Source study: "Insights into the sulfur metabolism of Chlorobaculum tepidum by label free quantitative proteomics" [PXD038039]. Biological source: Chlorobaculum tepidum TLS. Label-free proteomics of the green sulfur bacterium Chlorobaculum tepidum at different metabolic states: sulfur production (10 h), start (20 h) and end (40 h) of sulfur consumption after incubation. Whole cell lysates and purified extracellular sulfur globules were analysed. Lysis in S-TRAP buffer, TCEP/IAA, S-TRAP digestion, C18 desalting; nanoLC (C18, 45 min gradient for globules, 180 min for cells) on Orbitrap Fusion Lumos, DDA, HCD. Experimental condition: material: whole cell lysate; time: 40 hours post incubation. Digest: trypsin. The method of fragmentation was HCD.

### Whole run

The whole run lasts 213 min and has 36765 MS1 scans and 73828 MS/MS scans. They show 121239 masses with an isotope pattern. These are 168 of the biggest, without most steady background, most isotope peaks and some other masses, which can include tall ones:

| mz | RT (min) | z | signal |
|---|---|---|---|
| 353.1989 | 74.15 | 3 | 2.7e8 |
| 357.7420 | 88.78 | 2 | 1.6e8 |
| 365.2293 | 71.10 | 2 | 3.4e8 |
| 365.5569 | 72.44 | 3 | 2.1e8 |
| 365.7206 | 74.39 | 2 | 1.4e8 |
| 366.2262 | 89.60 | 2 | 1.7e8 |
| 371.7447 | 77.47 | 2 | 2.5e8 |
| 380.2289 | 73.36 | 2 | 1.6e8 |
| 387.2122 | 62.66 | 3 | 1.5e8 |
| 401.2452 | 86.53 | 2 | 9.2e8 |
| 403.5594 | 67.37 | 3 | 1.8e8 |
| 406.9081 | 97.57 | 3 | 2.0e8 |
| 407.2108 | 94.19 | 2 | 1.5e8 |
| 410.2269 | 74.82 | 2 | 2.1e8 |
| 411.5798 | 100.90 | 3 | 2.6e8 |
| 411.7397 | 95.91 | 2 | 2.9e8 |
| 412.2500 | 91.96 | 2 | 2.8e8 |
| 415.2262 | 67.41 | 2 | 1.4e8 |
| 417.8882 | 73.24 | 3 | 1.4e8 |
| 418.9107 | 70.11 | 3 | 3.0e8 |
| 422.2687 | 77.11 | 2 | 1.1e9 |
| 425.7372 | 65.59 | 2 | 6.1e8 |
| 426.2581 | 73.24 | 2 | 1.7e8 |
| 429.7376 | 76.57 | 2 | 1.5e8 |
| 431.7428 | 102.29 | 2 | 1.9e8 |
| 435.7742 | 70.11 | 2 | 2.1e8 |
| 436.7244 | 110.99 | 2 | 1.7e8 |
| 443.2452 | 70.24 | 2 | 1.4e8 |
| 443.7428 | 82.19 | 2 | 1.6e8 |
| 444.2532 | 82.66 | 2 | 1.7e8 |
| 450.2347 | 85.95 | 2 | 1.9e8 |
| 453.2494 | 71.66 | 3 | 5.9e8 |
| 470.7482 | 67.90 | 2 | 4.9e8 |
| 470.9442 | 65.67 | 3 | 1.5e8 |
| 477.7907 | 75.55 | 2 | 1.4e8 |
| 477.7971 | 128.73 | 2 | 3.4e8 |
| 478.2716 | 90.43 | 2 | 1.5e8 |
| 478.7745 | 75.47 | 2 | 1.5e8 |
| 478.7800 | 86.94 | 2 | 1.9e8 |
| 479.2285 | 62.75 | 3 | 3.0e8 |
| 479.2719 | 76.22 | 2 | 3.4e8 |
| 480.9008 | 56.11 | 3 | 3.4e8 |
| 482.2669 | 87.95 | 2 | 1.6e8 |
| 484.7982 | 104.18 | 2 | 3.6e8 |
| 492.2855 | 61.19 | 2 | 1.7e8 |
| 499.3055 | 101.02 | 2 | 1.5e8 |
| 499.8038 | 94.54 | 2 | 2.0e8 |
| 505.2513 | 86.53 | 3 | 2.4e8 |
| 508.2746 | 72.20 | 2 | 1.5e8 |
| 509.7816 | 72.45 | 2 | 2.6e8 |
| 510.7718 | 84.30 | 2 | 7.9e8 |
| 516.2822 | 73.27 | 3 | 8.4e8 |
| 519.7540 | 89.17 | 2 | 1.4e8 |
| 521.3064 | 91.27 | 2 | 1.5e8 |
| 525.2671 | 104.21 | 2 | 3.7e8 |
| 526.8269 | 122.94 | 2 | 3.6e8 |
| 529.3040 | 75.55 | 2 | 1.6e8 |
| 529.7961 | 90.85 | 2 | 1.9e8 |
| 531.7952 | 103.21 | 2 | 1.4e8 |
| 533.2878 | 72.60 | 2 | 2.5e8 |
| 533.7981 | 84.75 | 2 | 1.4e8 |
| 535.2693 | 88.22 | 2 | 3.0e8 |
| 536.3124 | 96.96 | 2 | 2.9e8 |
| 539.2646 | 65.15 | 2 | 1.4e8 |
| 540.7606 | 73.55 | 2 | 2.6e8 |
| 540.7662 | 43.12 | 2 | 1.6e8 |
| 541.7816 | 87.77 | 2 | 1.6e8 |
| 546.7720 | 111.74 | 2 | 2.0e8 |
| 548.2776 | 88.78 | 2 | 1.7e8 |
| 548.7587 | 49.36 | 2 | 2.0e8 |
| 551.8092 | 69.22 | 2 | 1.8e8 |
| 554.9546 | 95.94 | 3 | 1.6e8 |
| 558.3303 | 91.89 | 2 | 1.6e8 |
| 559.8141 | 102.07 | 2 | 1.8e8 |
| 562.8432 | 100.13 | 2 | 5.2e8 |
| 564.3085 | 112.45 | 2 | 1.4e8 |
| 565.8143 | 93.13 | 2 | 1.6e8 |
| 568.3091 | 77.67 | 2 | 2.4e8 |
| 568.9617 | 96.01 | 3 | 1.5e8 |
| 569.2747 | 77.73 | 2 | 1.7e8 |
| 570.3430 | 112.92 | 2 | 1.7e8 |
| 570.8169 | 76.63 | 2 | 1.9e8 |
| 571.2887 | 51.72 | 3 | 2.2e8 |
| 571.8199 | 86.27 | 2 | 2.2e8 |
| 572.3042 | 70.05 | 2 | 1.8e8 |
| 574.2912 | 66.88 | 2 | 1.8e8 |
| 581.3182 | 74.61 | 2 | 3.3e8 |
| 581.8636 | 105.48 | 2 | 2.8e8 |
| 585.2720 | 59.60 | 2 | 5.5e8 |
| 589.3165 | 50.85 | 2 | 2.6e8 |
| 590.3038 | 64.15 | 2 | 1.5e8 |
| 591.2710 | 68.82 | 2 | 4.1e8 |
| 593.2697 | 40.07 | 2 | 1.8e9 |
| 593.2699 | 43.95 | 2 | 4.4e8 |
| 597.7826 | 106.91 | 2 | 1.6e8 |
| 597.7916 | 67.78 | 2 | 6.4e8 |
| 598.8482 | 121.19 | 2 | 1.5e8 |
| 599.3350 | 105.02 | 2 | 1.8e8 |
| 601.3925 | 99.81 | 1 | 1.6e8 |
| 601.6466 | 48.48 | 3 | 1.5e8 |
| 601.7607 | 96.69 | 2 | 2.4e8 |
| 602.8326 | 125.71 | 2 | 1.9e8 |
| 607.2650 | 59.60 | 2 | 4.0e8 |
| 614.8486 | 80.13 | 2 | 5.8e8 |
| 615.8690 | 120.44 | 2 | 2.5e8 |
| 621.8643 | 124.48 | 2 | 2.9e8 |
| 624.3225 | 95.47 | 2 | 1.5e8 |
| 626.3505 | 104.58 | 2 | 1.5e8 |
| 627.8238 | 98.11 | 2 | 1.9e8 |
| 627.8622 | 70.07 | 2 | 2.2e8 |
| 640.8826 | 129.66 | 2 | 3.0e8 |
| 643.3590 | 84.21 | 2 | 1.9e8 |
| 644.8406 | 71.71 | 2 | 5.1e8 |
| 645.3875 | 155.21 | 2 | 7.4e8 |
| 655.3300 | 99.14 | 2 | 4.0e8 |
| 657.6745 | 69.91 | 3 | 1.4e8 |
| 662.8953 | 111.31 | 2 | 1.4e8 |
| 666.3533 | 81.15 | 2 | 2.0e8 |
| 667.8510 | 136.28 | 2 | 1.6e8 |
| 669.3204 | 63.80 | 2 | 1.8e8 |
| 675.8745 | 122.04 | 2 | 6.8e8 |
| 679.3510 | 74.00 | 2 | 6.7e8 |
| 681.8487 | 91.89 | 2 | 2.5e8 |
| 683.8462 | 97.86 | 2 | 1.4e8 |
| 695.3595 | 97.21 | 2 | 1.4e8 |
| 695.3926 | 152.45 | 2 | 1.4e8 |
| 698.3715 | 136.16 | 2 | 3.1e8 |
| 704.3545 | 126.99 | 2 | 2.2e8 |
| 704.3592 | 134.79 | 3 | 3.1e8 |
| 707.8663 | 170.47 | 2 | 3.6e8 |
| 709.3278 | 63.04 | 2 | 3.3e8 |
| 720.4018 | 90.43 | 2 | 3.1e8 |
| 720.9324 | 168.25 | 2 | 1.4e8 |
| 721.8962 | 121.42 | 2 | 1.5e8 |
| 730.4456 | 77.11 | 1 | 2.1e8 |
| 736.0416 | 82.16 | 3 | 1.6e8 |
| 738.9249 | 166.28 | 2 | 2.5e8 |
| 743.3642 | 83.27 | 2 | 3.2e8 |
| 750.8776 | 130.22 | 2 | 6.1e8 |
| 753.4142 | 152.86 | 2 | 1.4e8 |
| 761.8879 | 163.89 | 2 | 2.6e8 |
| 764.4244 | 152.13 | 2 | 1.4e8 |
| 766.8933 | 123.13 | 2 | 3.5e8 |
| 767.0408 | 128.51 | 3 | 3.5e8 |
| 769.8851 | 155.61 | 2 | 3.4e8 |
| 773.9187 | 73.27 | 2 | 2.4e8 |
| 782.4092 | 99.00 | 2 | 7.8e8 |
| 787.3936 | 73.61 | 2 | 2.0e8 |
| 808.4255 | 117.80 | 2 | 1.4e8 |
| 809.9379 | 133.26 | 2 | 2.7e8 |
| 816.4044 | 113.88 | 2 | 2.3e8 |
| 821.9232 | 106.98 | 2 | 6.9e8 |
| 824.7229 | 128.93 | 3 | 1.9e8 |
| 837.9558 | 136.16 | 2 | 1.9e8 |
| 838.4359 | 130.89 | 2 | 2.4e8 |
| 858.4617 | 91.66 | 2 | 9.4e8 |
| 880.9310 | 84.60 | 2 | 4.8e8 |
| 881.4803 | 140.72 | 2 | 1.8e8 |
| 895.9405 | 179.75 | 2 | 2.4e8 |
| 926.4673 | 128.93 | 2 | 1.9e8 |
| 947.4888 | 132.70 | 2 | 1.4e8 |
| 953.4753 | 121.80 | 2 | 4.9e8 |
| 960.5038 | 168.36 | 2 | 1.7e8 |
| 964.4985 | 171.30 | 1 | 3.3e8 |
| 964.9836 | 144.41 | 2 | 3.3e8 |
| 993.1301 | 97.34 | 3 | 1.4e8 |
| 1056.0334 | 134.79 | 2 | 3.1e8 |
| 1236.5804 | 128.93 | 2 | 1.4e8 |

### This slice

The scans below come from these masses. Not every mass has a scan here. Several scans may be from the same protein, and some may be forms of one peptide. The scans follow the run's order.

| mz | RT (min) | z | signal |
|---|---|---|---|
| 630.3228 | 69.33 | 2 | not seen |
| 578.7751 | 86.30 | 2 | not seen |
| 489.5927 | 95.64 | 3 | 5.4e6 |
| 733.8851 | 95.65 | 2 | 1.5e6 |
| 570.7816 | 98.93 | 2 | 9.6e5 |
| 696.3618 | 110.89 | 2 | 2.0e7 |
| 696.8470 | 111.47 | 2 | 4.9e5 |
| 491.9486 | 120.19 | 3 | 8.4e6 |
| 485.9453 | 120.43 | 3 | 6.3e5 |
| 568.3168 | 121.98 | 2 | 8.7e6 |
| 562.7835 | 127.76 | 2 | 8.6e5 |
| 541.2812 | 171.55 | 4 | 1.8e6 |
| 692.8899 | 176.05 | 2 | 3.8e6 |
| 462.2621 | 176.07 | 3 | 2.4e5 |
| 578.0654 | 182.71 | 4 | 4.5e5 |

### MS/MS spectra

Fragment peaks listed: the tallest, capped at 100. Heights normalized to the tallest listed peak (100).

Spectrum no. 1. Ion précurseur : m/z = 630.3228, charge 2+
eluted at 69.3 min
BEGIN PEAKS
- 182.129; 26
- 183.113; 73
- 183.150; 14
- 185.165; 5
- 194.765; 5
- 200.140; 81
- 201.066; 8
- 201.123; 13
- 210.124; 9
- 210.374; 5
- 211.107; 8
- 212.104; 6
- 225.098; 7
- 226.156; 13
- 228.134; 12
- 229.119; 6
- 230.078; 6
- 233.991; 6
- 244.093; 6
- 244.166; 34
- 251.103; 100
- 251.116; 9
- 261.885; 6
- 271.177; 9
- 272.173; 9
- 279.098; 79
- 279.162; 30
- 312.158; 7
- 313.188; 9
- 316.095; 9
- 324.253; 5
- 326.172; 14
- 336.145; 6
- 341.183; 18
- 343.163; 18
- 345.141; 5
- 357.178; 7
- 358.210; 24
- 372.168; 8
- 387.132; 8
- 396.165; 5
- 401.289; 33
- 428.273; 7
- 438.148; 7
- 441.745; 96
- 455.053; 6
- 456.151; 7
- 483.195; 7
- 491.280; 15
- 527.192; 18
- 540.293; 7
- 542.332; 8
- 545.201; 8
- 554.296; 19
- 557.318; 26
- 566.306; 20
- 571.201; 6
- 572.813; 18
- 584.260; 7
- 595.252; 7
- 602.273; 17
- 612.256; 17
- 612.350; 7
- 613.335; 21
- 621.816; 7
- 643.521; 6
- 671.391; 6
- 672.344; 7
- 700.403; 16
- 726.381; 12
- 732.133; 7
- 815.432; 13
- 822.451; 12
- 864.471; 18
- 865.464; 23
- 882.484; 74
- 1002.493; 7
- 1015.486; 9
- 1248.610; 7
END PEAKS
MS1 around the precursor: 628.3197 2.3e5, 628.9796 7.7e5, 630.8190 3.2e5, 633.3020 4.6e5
Assignment: DYVPIDERPR (confidence 0.99)
From: Citrate synthase (gltA, Q8KBF3)
Interpreted peaks: 272.173 -> y2, 428.273 -> y3, 557.318 -> y4, 672.344 -> y5, 882.484 -> y7, 441.745 -> y7 2+, 491.280 -> y8 2+, 572.813 -> y9 2+, 279.098 -> b2, 540.293 -> y4-NH3, 864.471 -> y7-H2O, 865.464 -> y7-NH3, 251.103 -> a2, 621.816 -> precursor-NH3 2+, 326.172 -> internal PID

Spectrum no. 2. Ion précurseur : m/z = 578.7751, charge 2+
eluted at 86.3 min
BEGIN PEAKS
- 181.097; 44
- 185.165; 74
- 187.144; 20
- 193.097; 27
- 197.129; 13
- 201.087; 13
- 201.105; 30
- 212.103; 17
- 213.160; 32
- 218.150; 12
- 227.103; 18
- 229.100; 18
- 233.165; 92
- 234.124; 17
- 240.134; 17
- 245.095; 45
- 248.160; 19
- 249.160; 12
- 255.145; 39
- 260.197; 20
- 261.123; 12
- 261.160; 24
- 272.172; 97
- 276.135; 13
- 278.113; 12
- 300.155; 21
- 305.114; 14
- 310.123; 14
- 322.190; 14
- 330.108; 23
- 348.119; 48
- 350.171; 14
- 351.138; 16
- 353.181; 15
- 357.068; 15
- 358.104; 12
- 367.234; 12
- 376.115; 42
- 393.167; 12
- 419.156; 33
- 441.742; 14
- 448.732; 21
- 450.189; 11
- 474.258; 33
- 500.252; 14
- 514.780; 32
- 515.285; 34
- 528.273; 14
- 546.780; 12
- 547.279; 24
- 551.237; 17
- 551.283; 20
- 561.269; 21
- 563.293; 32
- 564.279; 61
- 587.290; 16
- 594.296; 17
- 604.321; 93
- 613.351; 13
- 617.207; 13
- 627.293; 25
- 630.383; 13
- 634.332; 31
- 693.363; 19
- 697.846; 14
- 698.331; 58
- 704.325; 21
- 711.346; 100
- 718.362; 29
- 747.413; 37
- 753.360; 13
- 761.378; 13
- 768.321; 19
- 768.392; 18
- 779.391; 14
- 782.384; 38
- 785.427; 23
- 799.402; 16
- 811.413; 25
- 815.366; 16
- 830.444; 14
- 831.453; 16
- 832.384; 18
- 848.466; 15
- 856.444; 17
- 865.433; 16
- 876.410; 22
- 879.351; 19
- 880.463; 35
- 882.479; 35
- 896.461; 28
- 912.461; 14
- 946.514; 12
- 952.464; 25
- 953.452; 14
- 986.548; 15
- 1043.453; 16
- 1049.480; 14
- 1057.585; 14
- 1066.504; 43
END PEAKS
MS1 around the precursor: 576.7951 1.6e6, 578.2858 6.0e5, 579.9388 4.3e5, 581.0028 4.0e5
Assignment: M(+15.99)PTLAAM(+15.99)SFR (confidence 0.90)
From: Citrate synthase (gltA, Q8KBF3)
Interpreted peaks: 322.190 -> y2, 627.293 -> y5, 698.331 -> y6, 811.413 -> y7, 912.461 -> y8, 245.095 -> b2, 563.293 -> y5-CH4SO, 634.332 -> y6-CH4SO, 747.413 -> y7-CH4SO, 848.466 -> y8-CH4SO, 181.097 -> b2-CH4SO, 546.780 -> precursor-CH4SO 2+
Another precursor seems to contribute: IVEAEKNSFNPGQFR, 3+, precursor 579.30. Ions: 213.160 -> b2, 604.321 -> y5, 718.362 -> y6, 865.433 -> y7, 952.464 -> y8, 1066.504 -> y9

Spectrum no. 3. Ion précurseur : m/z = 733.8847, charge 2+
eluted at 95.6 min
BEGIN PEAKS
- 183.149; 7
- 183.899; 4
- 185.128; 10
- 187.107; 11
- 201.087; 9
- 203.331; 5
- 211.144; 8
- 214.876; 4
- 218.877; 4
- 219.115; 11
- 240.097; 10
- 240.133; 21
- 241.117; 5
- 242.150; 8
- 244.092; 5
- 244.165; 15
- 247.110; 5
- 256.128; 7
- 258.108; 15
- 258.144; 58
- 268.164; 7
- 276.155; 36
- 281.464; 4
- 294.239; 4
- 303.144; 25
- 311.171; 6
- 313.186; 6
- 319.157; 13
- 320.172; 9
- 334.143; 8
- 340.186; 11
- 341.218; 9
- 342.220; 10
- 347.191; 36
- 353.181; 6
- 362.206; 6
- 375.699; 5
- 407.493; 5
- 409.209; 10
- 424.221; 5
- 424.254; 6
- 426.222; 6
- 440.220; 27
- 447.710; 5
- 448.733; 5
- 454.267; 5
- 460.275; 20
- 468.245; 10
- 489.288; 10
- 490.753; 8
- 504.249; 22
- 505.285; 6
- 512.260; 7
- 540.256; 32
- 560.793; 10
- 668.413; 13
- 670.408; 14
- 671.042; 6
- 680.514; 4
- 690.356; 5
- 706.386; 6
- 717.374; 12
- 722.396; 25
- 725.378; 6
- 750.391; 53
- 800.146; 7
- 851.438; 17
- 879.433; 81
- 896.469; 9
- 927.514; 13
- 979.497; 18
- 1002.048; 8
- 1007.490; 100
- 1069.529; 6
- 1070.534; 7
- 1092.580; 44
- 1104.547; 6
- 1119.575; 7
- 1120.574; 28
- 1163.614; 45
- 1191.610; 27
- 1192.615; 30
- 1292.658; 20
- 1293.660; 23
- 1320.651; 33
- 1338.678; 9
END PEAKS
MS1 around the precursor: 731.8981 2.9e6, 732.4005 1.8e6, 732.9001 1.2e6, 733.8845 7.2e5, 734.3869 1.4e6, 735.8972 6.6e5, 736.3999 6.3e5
Assignment: YRGYPIEQLAEK (confidence 0.99)
From: Citrate synthase (gltA, Q8KBF3)
Interpreted peaks: 276.155 -> y2, 347.191 -> y3, 460.275 -> y4, 717.374 -> y6, 927.514 -> y8, 320.172 -> b2, 540.256 -> b4, 750.391 -> b6, 375.699 -> b6 2+, 879.433 -> b7, 440.220 -> b7 2+, 1007.490 -> b8, 504.249 -> b8 2+, 1120.574 -> b9, 560.793 -> b9 2+, 1191.610 -> b10, 1320.651 -> b11, 258.144 -> y2-H2O, 303.144 -> b2-NH3, 512.260 -> a4, 722.396 -> a6, 851.438 -> a7, 979.497 -> a8, 1092.580 -> a9, 1163.614 -> a10, 1292.658 -> a11, 183.149 -> internal PI-CO, 185.128 -> internal LA, 201.087 -> internal AE, 211.144 -> internal PI, 240.097 -> internal EQ-H2O, 242.150 -> internal QL, 258.108 -> internal EQ, 313.186 -> internal QLA, 340.186 -> internal PIE, 468.245 -> internal PIEQ, 1192.615 -> b10 M+1, 1293.660 -> a11 M+1

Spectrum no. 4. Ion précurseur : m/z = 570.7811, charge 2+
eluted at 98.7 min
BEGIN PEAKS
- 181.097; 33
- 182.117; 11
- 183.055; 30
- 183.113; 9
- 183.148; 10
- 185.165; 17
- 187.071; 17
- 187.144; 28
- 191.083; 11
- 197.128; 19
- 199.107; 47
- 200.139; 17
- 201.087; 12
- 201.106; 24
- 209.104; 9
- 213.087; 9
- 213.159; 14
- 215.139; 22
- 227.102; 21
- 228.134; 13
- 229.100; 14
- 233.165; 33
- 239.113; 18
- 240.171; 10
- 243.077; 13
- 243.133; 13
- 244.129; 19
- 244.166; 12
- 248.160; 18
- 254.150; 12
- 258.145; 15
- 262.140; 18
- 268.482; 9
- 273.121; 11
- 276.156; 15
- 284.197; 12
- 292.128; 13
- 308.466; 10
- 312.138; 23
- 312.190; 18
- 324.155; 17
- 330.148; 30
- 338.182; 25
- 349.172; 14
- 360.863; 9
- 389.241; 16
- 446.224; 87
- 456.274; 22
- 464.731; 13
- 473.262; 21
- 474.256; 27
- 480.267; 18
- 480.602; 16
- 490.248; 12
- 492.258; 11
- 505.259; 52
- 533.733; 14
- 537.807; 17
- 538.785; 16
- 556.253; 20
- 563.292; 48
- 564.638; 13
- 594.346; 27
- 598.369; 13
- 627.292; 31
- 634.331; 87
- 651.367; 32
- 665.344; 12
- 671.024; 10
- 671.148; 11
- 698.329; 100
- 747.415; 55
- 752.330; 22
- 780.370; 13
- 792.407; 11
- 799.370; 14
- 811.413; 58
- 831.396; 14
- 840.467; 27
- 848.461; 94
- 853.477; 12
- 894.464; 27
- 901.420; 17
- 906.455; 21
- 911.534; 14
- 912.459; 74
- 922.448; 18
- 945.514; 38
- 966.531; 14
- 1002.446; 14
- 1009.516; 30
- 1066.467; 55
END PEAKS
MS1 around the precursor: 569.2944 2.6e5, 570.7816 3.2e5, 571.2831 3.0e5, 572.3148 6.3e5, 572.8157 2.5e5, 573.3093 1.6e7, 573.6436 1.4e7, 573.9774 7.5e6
Relative to scan 2, the neutral mass is about 15.99 Da lighter. Recurring here: scan 2's y5, y6, y7 and y8. Shifted by that mass: that scan's b2 to 229.100.
Assignment: MPTLAAM(+15.99)SFR (confidence 0.99)
From: Citrate synthase (gltA, Q8KBF3)
Interpreted peaks: 556.253 -> y4, 627.292 -> y5, 698.329 -> y6, 811.413 -> y7, 912.459 -> y8, 1009.516 -> y9, 505.259 -> y9 2+, 229.100 -> b2, 330.148 -> b3, 492.258 -> y4-CH4SO, 563.292 -> y5-CH4SO, 634.331 -> y6-CH4SO, 747.415 -> y7-CH4SO, 848.461 -> y8-CH4SO, 945.514 -> y9-CH4SO, 473.262 -> y9-CH4SO 2+, 312.138 -> b3-H2O, 201.106 -> a2, 312.190 -> internal PTL

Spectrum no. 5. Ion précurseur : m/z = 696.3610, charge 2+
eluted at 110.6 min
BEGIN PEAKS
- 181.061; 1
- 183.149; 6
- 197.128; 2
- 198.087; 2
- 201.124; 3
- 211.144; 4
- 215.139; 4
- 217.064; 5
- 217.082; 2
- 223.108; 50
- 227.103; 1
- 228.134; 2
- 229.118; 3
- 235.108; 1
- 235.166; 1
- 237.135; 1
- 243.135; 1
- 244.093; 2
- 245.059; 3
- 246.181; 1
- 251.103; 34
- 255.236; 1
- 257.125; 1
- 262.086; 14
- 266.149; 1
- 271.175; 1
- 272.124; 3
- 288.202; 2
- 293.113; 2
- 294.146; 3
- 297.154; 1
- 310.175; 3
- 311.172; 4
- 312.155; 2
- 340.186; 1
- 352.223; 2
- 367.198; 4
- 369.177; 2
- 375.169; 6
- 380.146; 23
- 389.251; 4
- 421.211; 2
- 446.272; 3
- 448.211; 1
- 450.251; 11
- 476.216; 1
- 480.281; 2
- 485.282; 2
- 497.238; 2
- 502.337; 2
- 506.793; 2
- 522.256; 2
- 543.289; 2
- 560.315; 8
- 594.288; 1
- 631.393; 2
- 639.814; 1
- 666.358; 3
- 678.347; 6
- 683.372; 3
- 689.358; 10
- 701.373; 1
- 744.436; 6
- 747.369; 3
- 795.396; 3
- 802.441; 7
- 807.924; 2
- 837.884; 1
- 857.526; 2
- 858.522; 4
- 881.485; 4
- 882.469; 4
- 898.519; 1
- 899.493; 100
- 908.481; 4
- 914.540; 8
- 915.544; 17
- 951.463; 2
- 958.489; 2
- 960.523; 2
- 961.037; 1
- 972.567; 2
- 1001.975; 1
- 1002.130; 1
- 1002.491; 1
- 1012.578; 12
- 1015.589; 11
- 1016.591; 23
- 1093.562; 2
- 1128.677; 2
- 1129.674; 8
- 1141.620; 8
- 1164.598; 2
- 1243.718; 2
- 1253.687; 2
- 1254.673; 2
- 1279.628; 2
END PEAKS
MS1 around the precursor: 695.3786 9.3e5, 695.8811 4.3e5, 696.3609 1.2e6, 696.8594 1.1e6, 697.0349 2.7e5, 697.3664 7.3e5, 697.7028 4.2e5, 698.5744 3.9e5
Assignment: SYELPIENGTIR (confidence 0.99)
From: Citrate synthase (gltA, Q8KBF3)
Interpreted peaks: 288.202 -> y2, 389.251 -> y3, 446.272 -> y4, 560.315 -> y5, 689.358 -> y6, 802.441 -> y7, 899.493 -> y8, 450.251 -> y8 2+, 1012.578 -> y9, 506.793 -> y9 2+, 1141.620 -> y10, 251.103 -> b2, 380.146 -> b3, 271.175 -> y2-NH3, 543.289 -> y5-NH3, 881.485 -> y8-H2O, 882.469 -> y8-NH3, 223.108 -> a2, 183.149 -> internal LP-CO, 197.128 -> internal TI-H2O, 211.144 -> internal LP, 215.139 -> internal TI, 243.135 -> internal EL, 244.093 -> internal EN, 293.113 -> internal YE, 340.186 -> internal ELP
Another precursor seems to contribute: M(+15.99)NLTGINQITLR, 2+, precursor 695.38. Ions: 262.086 -> b2, 375.169 -> b3, 476.216 -> b4, 502.337 -> y4, 744.436 -> y6, 914.540 -> y8, 1015.589 -> y9, 1128.677 -> y10

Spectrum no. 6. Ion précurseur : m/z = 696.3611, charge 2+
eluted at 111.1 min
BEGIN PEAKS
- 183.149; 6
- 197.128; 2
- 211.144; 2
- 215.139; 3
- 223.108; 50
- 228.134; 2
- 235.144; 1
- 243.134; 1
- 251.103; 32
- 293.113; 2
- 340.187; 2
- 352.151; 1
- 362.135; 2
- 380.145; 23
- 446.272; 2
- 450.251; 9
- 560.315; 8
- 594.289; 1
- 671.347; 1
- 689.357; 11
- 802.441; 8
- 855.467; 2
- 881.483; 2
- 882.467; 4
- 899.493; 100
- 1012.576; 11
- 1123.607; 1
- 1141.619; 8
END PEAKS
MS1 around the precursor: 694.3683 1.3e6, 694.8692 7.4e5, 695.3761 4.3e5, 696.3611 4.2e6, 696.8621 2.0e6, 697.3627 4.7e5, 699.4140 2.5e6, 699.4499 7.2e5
The same precursor as scan 5. Shared peaks include scan 5's y4, y5, y6, y7, y8, y8 2+, y9 and y10.
Assignment: SYELPIENGTIR (confidence 0.99)
From: Citrate synthase (gltA, Q8KBF3)
Interpreted peaks: 446.272 -> y4, 560.315 -> y5, 689.357 -> y6, 802.441 -> y7, 899.493 -> y8, 450.251 -> y8 2+, 1012.576 -> y9, 1141.619 -> y10, 251.103 -> b2, 380.145 -> b3, 671.347 -> y6-H2O, 881.483 -> y8-H2O, 882.467 -> y8-NH3, 1123.607 -> y10-H2O, 362.135 -> b3-H2O, 223.108 -> a2, 352.151 -> a3, 183.149 -> internal LP-CO, 197.128 -> internal TI-H2O, 211.144 -> internal LP, 215.139 -> internal TI, 243.134 -> internal EL, 293.113 -> internal YE, 340.187 -> internal ELP

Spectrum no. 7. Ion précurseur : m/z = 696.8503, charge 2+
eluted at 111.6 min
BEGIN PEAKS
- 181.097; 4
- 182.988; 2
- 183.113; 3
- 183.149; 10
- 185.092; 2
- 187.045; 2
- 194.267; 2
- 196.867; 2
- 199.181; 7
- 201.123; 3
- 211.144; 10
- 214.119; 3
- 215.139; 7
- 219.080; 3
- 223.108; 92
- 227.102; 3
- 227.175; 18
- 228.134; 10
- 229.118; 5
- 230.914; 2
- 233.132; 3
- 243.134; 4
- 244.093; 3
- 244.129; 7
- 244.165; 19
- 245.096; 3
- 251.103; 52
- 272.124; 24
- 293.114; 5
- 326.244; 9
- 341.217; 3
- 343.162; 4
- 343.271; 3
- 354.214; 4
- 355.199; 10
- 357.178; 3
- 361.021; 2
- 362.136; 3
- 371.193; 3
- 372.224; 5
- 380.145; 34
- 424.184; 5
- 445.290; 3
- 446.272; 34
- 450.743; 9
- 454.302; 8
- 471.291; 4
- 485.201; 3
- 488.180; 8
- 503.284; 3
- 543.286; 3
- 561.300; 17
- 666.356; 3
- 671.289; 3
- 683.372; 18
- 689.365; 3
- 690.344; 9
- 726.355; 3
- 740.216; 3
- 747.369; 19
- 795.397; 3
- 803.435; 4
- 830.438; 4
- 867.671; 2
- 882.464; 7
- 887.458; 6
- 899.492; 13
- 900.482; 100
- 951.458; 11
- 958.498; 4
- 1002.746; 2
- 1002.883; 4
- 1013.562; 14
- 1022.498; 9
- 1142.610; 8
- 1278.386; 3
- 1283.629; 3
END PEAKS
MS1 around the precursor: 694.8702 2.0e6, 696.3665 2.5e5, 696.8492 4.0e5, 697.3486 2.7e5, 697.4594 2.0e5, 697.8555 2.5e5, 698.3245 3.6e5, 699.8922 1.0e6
Compared with scan 6, the neutral mass is about 0.98 Da heavier. Recurring here: scan 6's b2, b3 and y4. Moved by the same mass, divided by the ion's charge: scan 6's y5 to 561.300, y6 to 690.344, y7 to 803.435, y8 to 900.482, y8 2+ to 450.743.
Assignment: SYELPIEN(+0.98)GTIR (confidence 0.99)
From: Citrate synthase (gltA, Q8KBF3)
Interpreted peaks: 446.272 -> y4, 561.300 -> y5, 690.344 -> y6, 803.435 -> y7, 900.482 -> y8, 450.743 -> y8 2+, 1013.562 -> y9, 1142.610 -> y10, 251.103 -> b2, 380.145 -> b3, 372.224 -> y3-NH3, 543.286 -> y5-H2O, 882.464 -> y8-H2O, 362.136 -> b3-H2O, 223.108 -> a2, 183.149 -> internal LP-CO, 211.144 -> internal LP, 215.139 -> internal TI, 243.134 -> internal EL, 293.114 -> internal YE

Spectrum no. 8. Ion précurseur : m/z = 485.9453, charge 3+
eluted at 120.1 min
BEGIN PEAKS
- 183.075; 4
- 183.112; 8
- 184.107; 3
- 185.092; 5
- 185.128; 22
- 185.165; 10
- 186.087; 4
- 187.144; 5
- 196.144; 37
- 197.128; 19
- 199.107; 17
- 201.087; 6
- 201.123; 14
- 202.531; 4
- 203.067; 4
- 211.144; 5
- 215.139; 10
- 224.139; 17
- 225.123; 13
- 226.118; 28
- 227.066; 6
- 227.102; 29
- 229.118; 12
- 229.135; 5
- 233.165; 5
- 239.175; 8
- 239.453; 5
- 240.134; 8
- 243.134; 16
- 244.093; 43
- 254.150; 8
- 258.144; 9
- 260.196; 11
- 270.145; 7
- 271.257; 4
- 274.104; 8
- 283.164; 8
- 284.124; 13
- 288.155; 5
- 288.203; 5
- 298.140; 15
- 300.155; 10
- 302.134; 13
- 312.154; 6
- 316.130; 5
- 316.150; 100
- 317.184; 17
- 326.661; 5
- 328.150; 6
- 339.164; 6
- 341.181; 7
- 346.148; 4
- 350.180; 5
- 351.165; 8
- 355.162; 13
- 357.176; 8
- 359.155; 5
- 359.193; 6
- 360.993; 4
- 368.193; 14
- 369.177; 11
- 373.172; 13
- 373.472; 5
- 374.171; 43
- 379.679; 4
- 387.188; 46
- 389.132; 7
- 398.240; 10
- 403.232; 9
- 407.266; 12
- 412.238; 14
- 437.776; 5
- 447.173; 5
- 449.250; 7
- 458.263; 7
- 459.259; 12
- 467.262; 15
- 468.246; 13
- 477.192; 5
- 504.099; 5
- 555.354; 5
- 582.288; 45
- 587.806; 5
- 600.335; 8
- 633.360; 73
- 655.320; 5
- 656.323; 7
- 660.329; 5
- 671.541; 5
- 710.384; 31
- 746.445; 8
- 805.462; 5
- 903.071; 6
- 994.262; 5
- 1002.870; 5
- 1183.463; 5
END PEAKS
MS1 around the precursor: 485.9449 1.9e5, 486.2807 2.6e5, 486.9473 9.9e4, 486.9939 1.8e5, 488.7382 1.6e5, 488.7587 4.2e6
Assignment: QIGSVD(-18.01)KIPEFIK (confidence 0.60); else QIGS(-18.01)VDKIPEFIK (confidence 0.25); else something else (confidence 0.15)
The fragments leave the site open.
From: Citrate synthase (gltA, Q8KBF3)
Interpreted peaks under the best match: 260.196 -> y2, 407.266 -> y3, 633.360 -> y5, 317.184 -> y5 2+, 746.445 -> y6, 437.776 -> y7 2+, 582.288 -> b6, 710.384 -> b7, 412.238 -> b8 2+, 224.139 -> b2-H2O, 225.123 -> b2-NH3, 368.193 -> b4-H2O, 369.177 -> b4-NH3, 467.262 -> b5-H2O, 468.246 -> b5-NH3, 805.462 -> b8-H2O, 403.232 -> b8-H2O 2+, 240.134 -> internal IGS-H2O, 258.144 -> internal IGS, 284.124 -> internal SVD(-18.01), 374.171 -> internal PEF

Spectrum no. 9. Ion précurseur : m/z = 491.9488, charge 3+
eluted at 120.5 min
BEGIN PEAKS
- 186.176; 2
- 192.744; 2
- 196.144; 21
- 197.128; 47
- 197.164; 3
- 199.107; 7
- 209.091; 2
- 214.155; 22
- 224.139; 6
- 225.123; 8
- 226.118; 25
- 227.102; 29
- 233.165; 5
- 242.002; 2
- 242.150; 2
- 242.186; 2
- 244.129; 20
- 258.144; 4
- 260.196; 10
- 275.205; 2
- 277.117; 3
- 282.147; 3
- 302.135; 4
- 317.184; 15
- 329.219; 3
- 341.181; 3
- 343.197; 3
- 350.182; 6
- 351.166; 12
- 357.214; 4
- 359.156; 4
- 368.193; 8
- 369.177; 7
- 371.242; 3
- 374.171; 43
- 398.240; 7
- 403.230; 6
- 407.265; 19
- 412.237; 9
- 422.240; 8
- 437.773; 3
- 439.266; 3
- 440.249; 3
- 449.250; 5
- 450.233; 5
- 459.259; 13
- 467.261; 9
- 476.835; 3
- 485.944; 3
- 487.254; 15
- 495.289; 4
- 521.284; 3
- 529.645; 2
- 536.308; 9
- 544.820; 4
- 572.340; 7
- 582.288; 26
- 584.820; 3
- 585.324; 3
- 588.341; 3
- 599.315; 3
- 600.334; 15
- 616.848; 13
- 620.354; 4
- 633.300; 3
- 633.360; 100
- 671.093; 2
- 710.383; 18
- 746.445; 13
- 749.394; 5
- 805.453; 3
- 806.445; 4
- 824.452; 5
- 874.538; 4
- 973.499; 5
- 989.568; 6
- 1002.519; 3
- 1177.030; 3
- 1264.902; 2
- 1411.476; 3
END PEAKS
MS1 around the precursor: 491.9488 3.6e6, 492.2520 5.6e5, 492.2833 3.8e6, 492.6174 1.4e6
Assignment: QIGSVDKIPEFIK (confidence 0.99)
From: Citrate synthase (gltA, Q8KBF3)
Interpreted peaks: 260.196 -> y2, 407.265 -> y3, 536.308 -> y4, 633.360 -> y5, 317.184 -> y5 2+, 746.445 -> y6, 874.538 -> y7, 437.773 -> y7 2+, 989.568 -> y8, 495.289 -> y8 2+, 544.820 -> y9 2+, 588.341 -> y10 2+, 616.848 -> y11 2+, 242.150 -> b2, 242.186 -> y2-H2O, 224.139 -> b2-H2O, 225.123 -> b2-NH3, 282.147 -> b3-NH3, 368.193 -> b4-H2O, 369.177 -> b4-NH3, 467.261 -> b5-H2O, 582.288 -> b6-H2O, 710.383 -> b7-H2O, 824.452 -> b8-NH3, 412.237 -> b8-H2O 2+, 599.315 -> b11-NH3 2+, 214.155 -> a2, 485.944 -> precursor-H2O 3+, 199.107 -> internal PE-CO, 209.091 -> internal PE-H2O, 227.102 -> internal PE, 244.129 -> internal DK, 258.144 -> internal IGS, 277.117 -> internal EF, 302.135 -> internal SVD, 343.197 -> internal VDK, 357.214 -> internal DKI, 359.156 -> internal GSVD, 374.171 -> internal PEF, 487.254 -> internal IPEF

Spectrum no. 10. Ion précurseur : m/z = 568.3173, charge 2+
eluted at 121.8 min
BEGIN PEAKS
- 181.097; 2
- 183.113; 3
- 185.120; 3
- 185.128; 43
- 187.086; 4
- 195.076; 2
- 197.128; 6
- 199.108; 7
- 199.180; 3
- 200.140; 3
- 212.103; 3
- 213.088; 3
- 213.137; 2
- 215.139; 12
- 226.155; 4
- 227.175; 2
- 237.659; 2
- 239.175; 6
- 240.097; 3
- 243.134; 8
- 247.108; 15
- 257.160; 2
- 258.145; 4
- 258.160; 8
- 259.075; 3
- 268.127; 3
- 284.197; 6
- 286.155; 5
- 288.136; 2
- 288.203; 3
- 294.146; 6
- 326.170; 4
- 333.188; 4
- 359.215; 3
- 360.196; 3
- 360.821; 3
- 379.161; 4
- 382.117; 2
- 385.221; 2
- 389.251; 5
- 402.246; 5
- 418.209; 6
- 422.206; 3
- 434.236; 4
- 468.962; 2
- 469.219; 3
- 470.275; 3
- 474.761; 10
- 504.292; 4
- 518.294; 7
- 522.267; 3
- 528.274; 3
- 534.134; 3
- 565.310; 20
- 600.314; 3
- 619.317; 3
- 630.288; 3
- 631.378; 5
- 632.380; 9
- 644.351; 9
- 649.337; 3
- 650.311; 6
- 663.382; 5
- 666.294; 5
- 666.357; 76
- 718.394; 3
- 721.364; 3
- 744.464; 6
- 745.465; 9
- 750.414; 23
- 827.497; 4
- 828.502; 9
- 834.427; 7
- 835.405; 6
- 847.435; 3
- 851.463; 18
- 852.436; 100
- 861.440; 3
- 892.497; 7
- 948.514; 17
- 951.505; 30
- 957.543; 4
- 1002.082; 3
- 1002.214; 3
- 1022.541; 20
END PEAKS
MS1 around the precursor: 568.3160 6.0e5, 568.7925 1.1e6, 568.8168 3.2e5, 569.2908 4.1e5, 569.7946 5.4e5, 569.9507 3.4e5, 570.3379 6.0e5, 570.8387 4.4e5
Assignment: LAVWTYNIR (confidence 0.99)
From: Citrate synthase (gltA, Q8KBF3)
Interpreted peaks: 288.203 -> y2, 402.246 -> y3, 565.310 -> y4, 666.357 -> y5, 852.436 -> y6, 951.505 -> y7, 1022.541 -> y8, 185.128 -> b2, 284.197 -> b3, 470.275 -> b4, 385.221 -> y3-NH3, 649.337 -> y5-NH3, 834.427 -> y6-H2O, 835.405 -> y6-NH3, 418.209 -> y6-NH3 2+, 258.160 -> internal VW-CO, 286.155 -> internal VW, 288.136 -> internal WT, 379.161 -> internal TYN
Another precursor seems to contribute: GMPTSFLIDR, 2+, precursor 568.79. Ions: 663.382 -> y5, 750.414 -> y6, 847.435 -> b8, 851.463 -> y7, 948.514 -> y8

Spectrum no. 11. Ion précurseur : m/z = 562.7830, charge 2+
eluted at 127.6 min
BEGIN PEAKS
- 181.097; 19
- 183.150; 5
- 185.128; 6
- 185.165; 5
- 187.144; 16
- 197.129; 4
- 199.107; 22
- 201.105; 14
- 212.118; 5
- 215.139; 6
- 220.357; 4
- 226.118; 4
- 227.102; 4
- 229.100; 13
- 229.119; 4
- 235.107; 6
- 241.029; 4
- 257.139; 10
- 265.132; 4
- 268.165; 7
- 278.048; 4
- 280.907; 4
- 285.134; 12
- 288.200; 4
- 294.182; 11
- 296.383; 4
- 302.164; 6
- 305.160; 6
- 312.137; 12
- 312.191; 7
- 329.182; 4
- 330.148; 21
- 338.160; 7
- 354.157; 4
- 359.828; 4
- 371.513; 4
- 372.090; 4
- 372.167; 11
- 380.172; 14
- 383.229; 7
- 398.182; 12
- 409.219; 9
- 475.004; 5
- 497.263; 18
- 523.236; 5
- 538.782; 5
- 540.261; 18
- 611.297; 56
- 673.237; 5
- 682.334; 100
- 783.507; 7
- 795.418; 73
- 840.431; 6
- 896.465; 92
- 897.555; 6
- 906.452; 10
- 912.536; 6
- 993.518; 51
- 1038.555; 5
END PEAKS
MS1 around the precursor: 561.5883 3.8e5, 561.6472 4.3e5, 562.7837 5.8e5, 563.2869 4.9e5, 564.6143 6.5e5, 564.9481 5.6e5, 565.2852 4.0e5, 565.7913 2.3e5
Against scan 4, the neutral mass is about 16.00 Da lighter. The peaks in common include scan 4's b2 and b3. Moved by the same mass: that scan's y4 to 540.261, y5 to 611.297, y6 to 682.334, y7 to 795.418, y8 to 896.465.
Assignment: MPTLAAMSFR (confidence 0.99)
From: Citrate synthase (gltA, Q8KBF3)
Interpreted peaks: 409.219 -> y3, 540.261 -> y4, 611.297 -> y5, 682.334 -> y6, 795.418 -> y7, 896.465 -> y8, 993.518 -> y9, 497.263 -> y9 2+, 229.100 -> b2, 330.148 -> b3, 305.160 -> y2-NH3, 523.236 -> y4-NH3, 312.137 -> b3-H2O, 201.105 -> a2, 181.097 -> internal PT-H2O, 185.128 -> internal LA, 187.144 -> internal TL-CO, 197.129 -> internal TL-H2O, 199.107 -> internal PT, 215.139 -> internal TL, 235.107 -> internal SF, 294.182 -> internal PTL-H2O, 312.191 -> internal PTL, 383.229 -> internal PTLA

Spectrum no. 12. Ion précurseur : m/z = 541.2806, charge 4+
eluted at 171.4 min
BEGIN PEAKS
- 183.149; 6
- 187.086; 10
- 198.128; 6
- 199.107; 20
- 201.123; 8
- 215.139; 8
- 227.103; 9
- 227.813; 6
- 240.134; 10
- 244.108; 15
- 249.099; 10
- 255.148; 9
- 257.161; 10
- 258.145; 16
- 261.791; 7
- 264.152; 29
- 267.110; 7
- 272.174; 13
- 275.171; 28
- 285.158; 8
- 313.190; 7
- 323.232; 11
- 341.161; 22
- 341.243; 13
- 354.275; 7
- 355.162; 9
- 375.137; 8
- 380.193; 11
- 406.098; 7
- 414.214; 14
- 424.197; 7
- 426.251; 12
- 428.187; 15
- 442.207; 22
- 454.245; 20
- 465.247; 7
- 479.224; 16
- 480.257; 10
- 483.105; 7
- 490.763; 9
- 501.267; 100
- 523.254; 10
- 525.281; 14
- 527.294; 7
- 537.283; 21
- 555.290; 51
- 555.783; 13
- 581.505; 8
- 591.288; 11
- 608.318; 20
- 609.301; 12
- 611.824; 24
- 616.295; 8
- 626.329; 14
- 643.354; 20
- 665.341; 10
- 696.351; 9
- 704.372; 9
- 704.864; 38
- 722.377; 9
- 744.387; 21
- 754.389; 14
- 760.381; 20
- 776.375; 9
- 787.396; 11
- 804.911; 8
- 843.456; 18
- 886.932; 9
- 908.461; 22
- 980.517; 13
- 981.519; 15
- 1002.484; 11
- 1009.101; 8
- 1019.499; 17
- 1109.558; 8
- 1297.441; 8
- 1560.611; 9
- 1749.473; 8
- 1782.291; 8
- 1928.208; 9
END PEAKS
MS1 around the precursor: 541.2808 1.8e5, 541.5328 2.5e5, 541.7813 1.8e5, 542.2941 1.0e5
Assignment: TPGWLAQWIEHVKDPEQK (confidence 0.99)
From: Citrate synthase (gltA, Q8KBF3)
Interpreted peaks: 275.171 -> y2, 501.267 -> y4, 616.295 -> y5, 744.387 -> y6, 843.456 -> y7, 980.517 -> y8, 490.763 -> y8 2+, 1109.558 -> y9, 611.824 -> y10 2+, 704.864 -> y11 2+, 199.107 -> b2, 442.207 -> b4, 555.290 -> b5, 626.329 -> b6, 754.389 -> b7, 257.161 -> y2-H2O, 258.145 -> y2-NH3, 696.351 -> y11-NH3 2+, 760.381 -> y12-NH3 2+, 424.197 -> b4-H2O, 537.283 -> b5-H2O, 608.318 -> b6-H2O, 414.214 -> a4, 527.294 -> a5, 227.103 -> internal PE, 244.108 -> internal GW, 249.099 -> internal EH-H2O, 267.110 -> internal EH, 341.161 -> internal PGW, 355.162 -> internal PEQ, 380.193 -> internal IEH, 454.245 -> internal PGWL, 480.257 -> internal HVKD, 525.281 -> internal PGWLA, 981.519 -> y8 M+1

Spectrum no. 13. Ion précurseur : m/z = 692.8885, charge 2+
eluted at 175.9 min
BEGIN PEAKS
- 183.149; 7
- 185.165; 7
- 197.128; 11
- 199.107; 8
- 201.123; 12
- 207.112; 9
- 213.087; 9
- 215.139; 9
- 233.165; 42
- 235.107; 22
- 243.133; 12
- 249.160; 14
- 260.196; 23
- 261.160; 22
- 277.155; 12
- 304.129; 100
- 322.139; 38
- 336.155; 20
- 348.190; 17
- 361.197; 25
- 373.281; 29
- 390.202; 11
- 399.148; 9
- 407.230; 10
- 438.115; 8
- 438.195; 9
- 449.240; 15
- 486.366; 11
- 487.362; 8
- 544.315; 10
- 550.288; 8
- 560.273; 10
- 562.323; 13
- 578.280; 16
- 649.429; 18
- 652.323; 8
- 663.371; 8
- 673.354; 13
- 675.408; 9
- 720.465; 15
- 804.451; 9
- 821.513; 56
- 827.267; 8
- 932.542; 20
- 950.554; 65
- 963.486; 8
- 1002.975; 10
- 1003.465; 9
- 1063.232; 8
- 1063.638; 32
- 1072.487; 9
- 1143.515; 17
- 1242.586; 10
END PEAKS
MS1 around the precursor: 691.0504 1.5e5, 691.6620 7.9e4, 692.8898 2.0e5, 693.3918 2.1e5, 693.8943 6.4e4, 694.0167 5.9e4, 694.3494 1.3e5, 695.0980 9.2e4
Assignment: SSFLETAYLLIK (confidence 0.99)
From: Citrate synthase (gltA, Q8KBF3)
Interpreted peaks: 260.196 -> y2, 373.281 -> y3, 486.366 -> y4, 649.429 -> y5, 720.465 -> y6, 821.513 -> y7, 950.554 -> y8, 1063.638 -> y9, 322.139 -> b3, 932.542 -> y8-H2O, 304.129 -> b3-H2O, 207.112 -> internal SF-CO, 215.139 -> internal LE-CO, 233.165 -> internal FL-CO, 235.107 -> internal SF, 243.133 -> internal LE, 249.160 -> internal YL-CO, 261.160 -> internal FL, 277.155 -> internal YL, 336.155 -> internal TAY, 348.190 -> internal SFL, 390.202 -> internal FLE, 449.240 -> internal TAYL

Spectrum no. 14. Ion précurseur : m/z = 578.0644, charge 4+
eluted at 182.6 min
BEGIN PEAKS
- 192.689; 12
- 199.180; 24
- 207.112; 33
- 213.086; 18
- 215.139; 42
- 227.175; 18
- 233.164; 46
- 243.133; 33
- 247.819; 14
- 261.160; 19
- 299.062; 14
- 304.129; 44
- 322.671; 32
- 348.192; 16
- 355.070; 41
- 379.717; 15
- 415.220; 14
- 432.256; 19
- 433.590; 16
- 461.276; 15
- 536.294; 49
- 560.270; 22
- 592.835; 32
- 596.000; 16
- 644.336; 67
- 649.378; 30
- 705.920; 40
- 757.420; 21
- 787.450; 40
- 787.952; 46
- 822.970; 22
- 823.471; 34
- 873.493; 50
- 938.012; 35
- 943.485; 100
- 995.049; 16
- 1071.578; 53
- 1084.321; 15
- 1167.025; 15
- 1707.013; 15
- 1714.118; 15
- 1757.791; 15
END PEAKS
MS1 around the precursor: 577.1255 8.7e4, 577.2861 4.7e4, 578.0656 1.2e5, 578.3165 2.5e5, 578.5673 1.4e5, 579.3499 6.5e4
Assignment: SSFLETAYLLIKGELPDKER (confidence 0.99)
From: Citrate synthase (gltA, Q8KBF3)
Interpreted peaks: 432.256 -> y3, 644.336 -> y5, 322.671 -> y5 2+, 757.420 -> y6, 943.485 -> y8, 1071.578 -> y9, 536.294 -> y9 2+, 592.835 -> y10 2+, 649.378 -> y11 2+, 705.920 -> y12 2+, 787.450 -> y13 2+, 822.970 -> y14 2+, 873.493 -> y15 2+, 938.012 -> y16 2+, 304.129 -> b3-H2O, 199.180 -> internal LL-CO, 213.086 -> internal PD, 215.139 -> internal LE-CO, 227.175 -> internal LL, 233.164 -> internal FL-CO, 243.133 -> internal LE, 261.160 -> internal FL, 348.192 -> internal SFL, 415.220 -> internal LETA, 461.276 -> internal AYLL, 787.952 -> y13 2+ M+1, 823.471 -> y14 2+ M+1

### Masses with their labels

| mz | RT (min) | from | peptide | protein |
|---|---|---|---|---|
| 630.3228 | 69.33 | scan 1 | DYVPIDERPR | gltA |
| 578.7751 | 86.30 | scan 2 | M(+15.99)PTLAAM(+15.99)SFR | gltA |
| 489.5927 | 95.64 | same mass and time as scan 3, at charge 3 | YRGYPIEQLAEK | gltA |
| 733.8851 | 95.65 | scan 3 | YRGYPIEQLAEK | gltA |
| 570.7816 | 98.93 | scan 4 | MPTLAAM(+15.99)SFR | gltA |
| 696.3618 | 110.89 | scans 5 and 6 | SYELPIENGTIR | gltA |
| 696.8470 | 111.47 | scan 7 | SYELPIEN(+0.98)GTIR | gltA |
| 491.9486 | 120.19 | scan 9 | QIGSVDKIPEFIK | gltA |
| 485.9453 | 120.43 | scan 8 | QIGSVD(-18.01)KIPEFIK (site uncertain) | gltA |
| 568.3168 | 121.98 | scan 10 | LAVWTYNIR | gltA |
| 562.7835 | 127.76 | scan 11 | MPTLAAMSFR | gltA |
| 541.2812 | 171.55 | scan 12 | TPGWLAQWIEHVKDPEQK | gltA |
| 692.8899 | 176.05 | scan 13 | SSFLETAYLLIK | gltA |
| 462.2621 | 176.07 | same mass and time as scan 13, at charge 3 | SSFLETAYLLIK | gltA |
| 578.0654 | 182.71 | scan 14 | SSFLETAYLLIKGELPDKER | gltA |

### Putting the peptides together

- Scans 1, 2, 3, 4, 5, 6, 7, 8, 9, 10, 11, 12, 13 and 14: 9 peptides of Citrate synthase (gltA, Q8KBF3). These scans cover residues 20-31, 76-116, 176-185, 285-297, 393-410 and 425-434 of its 447 residues.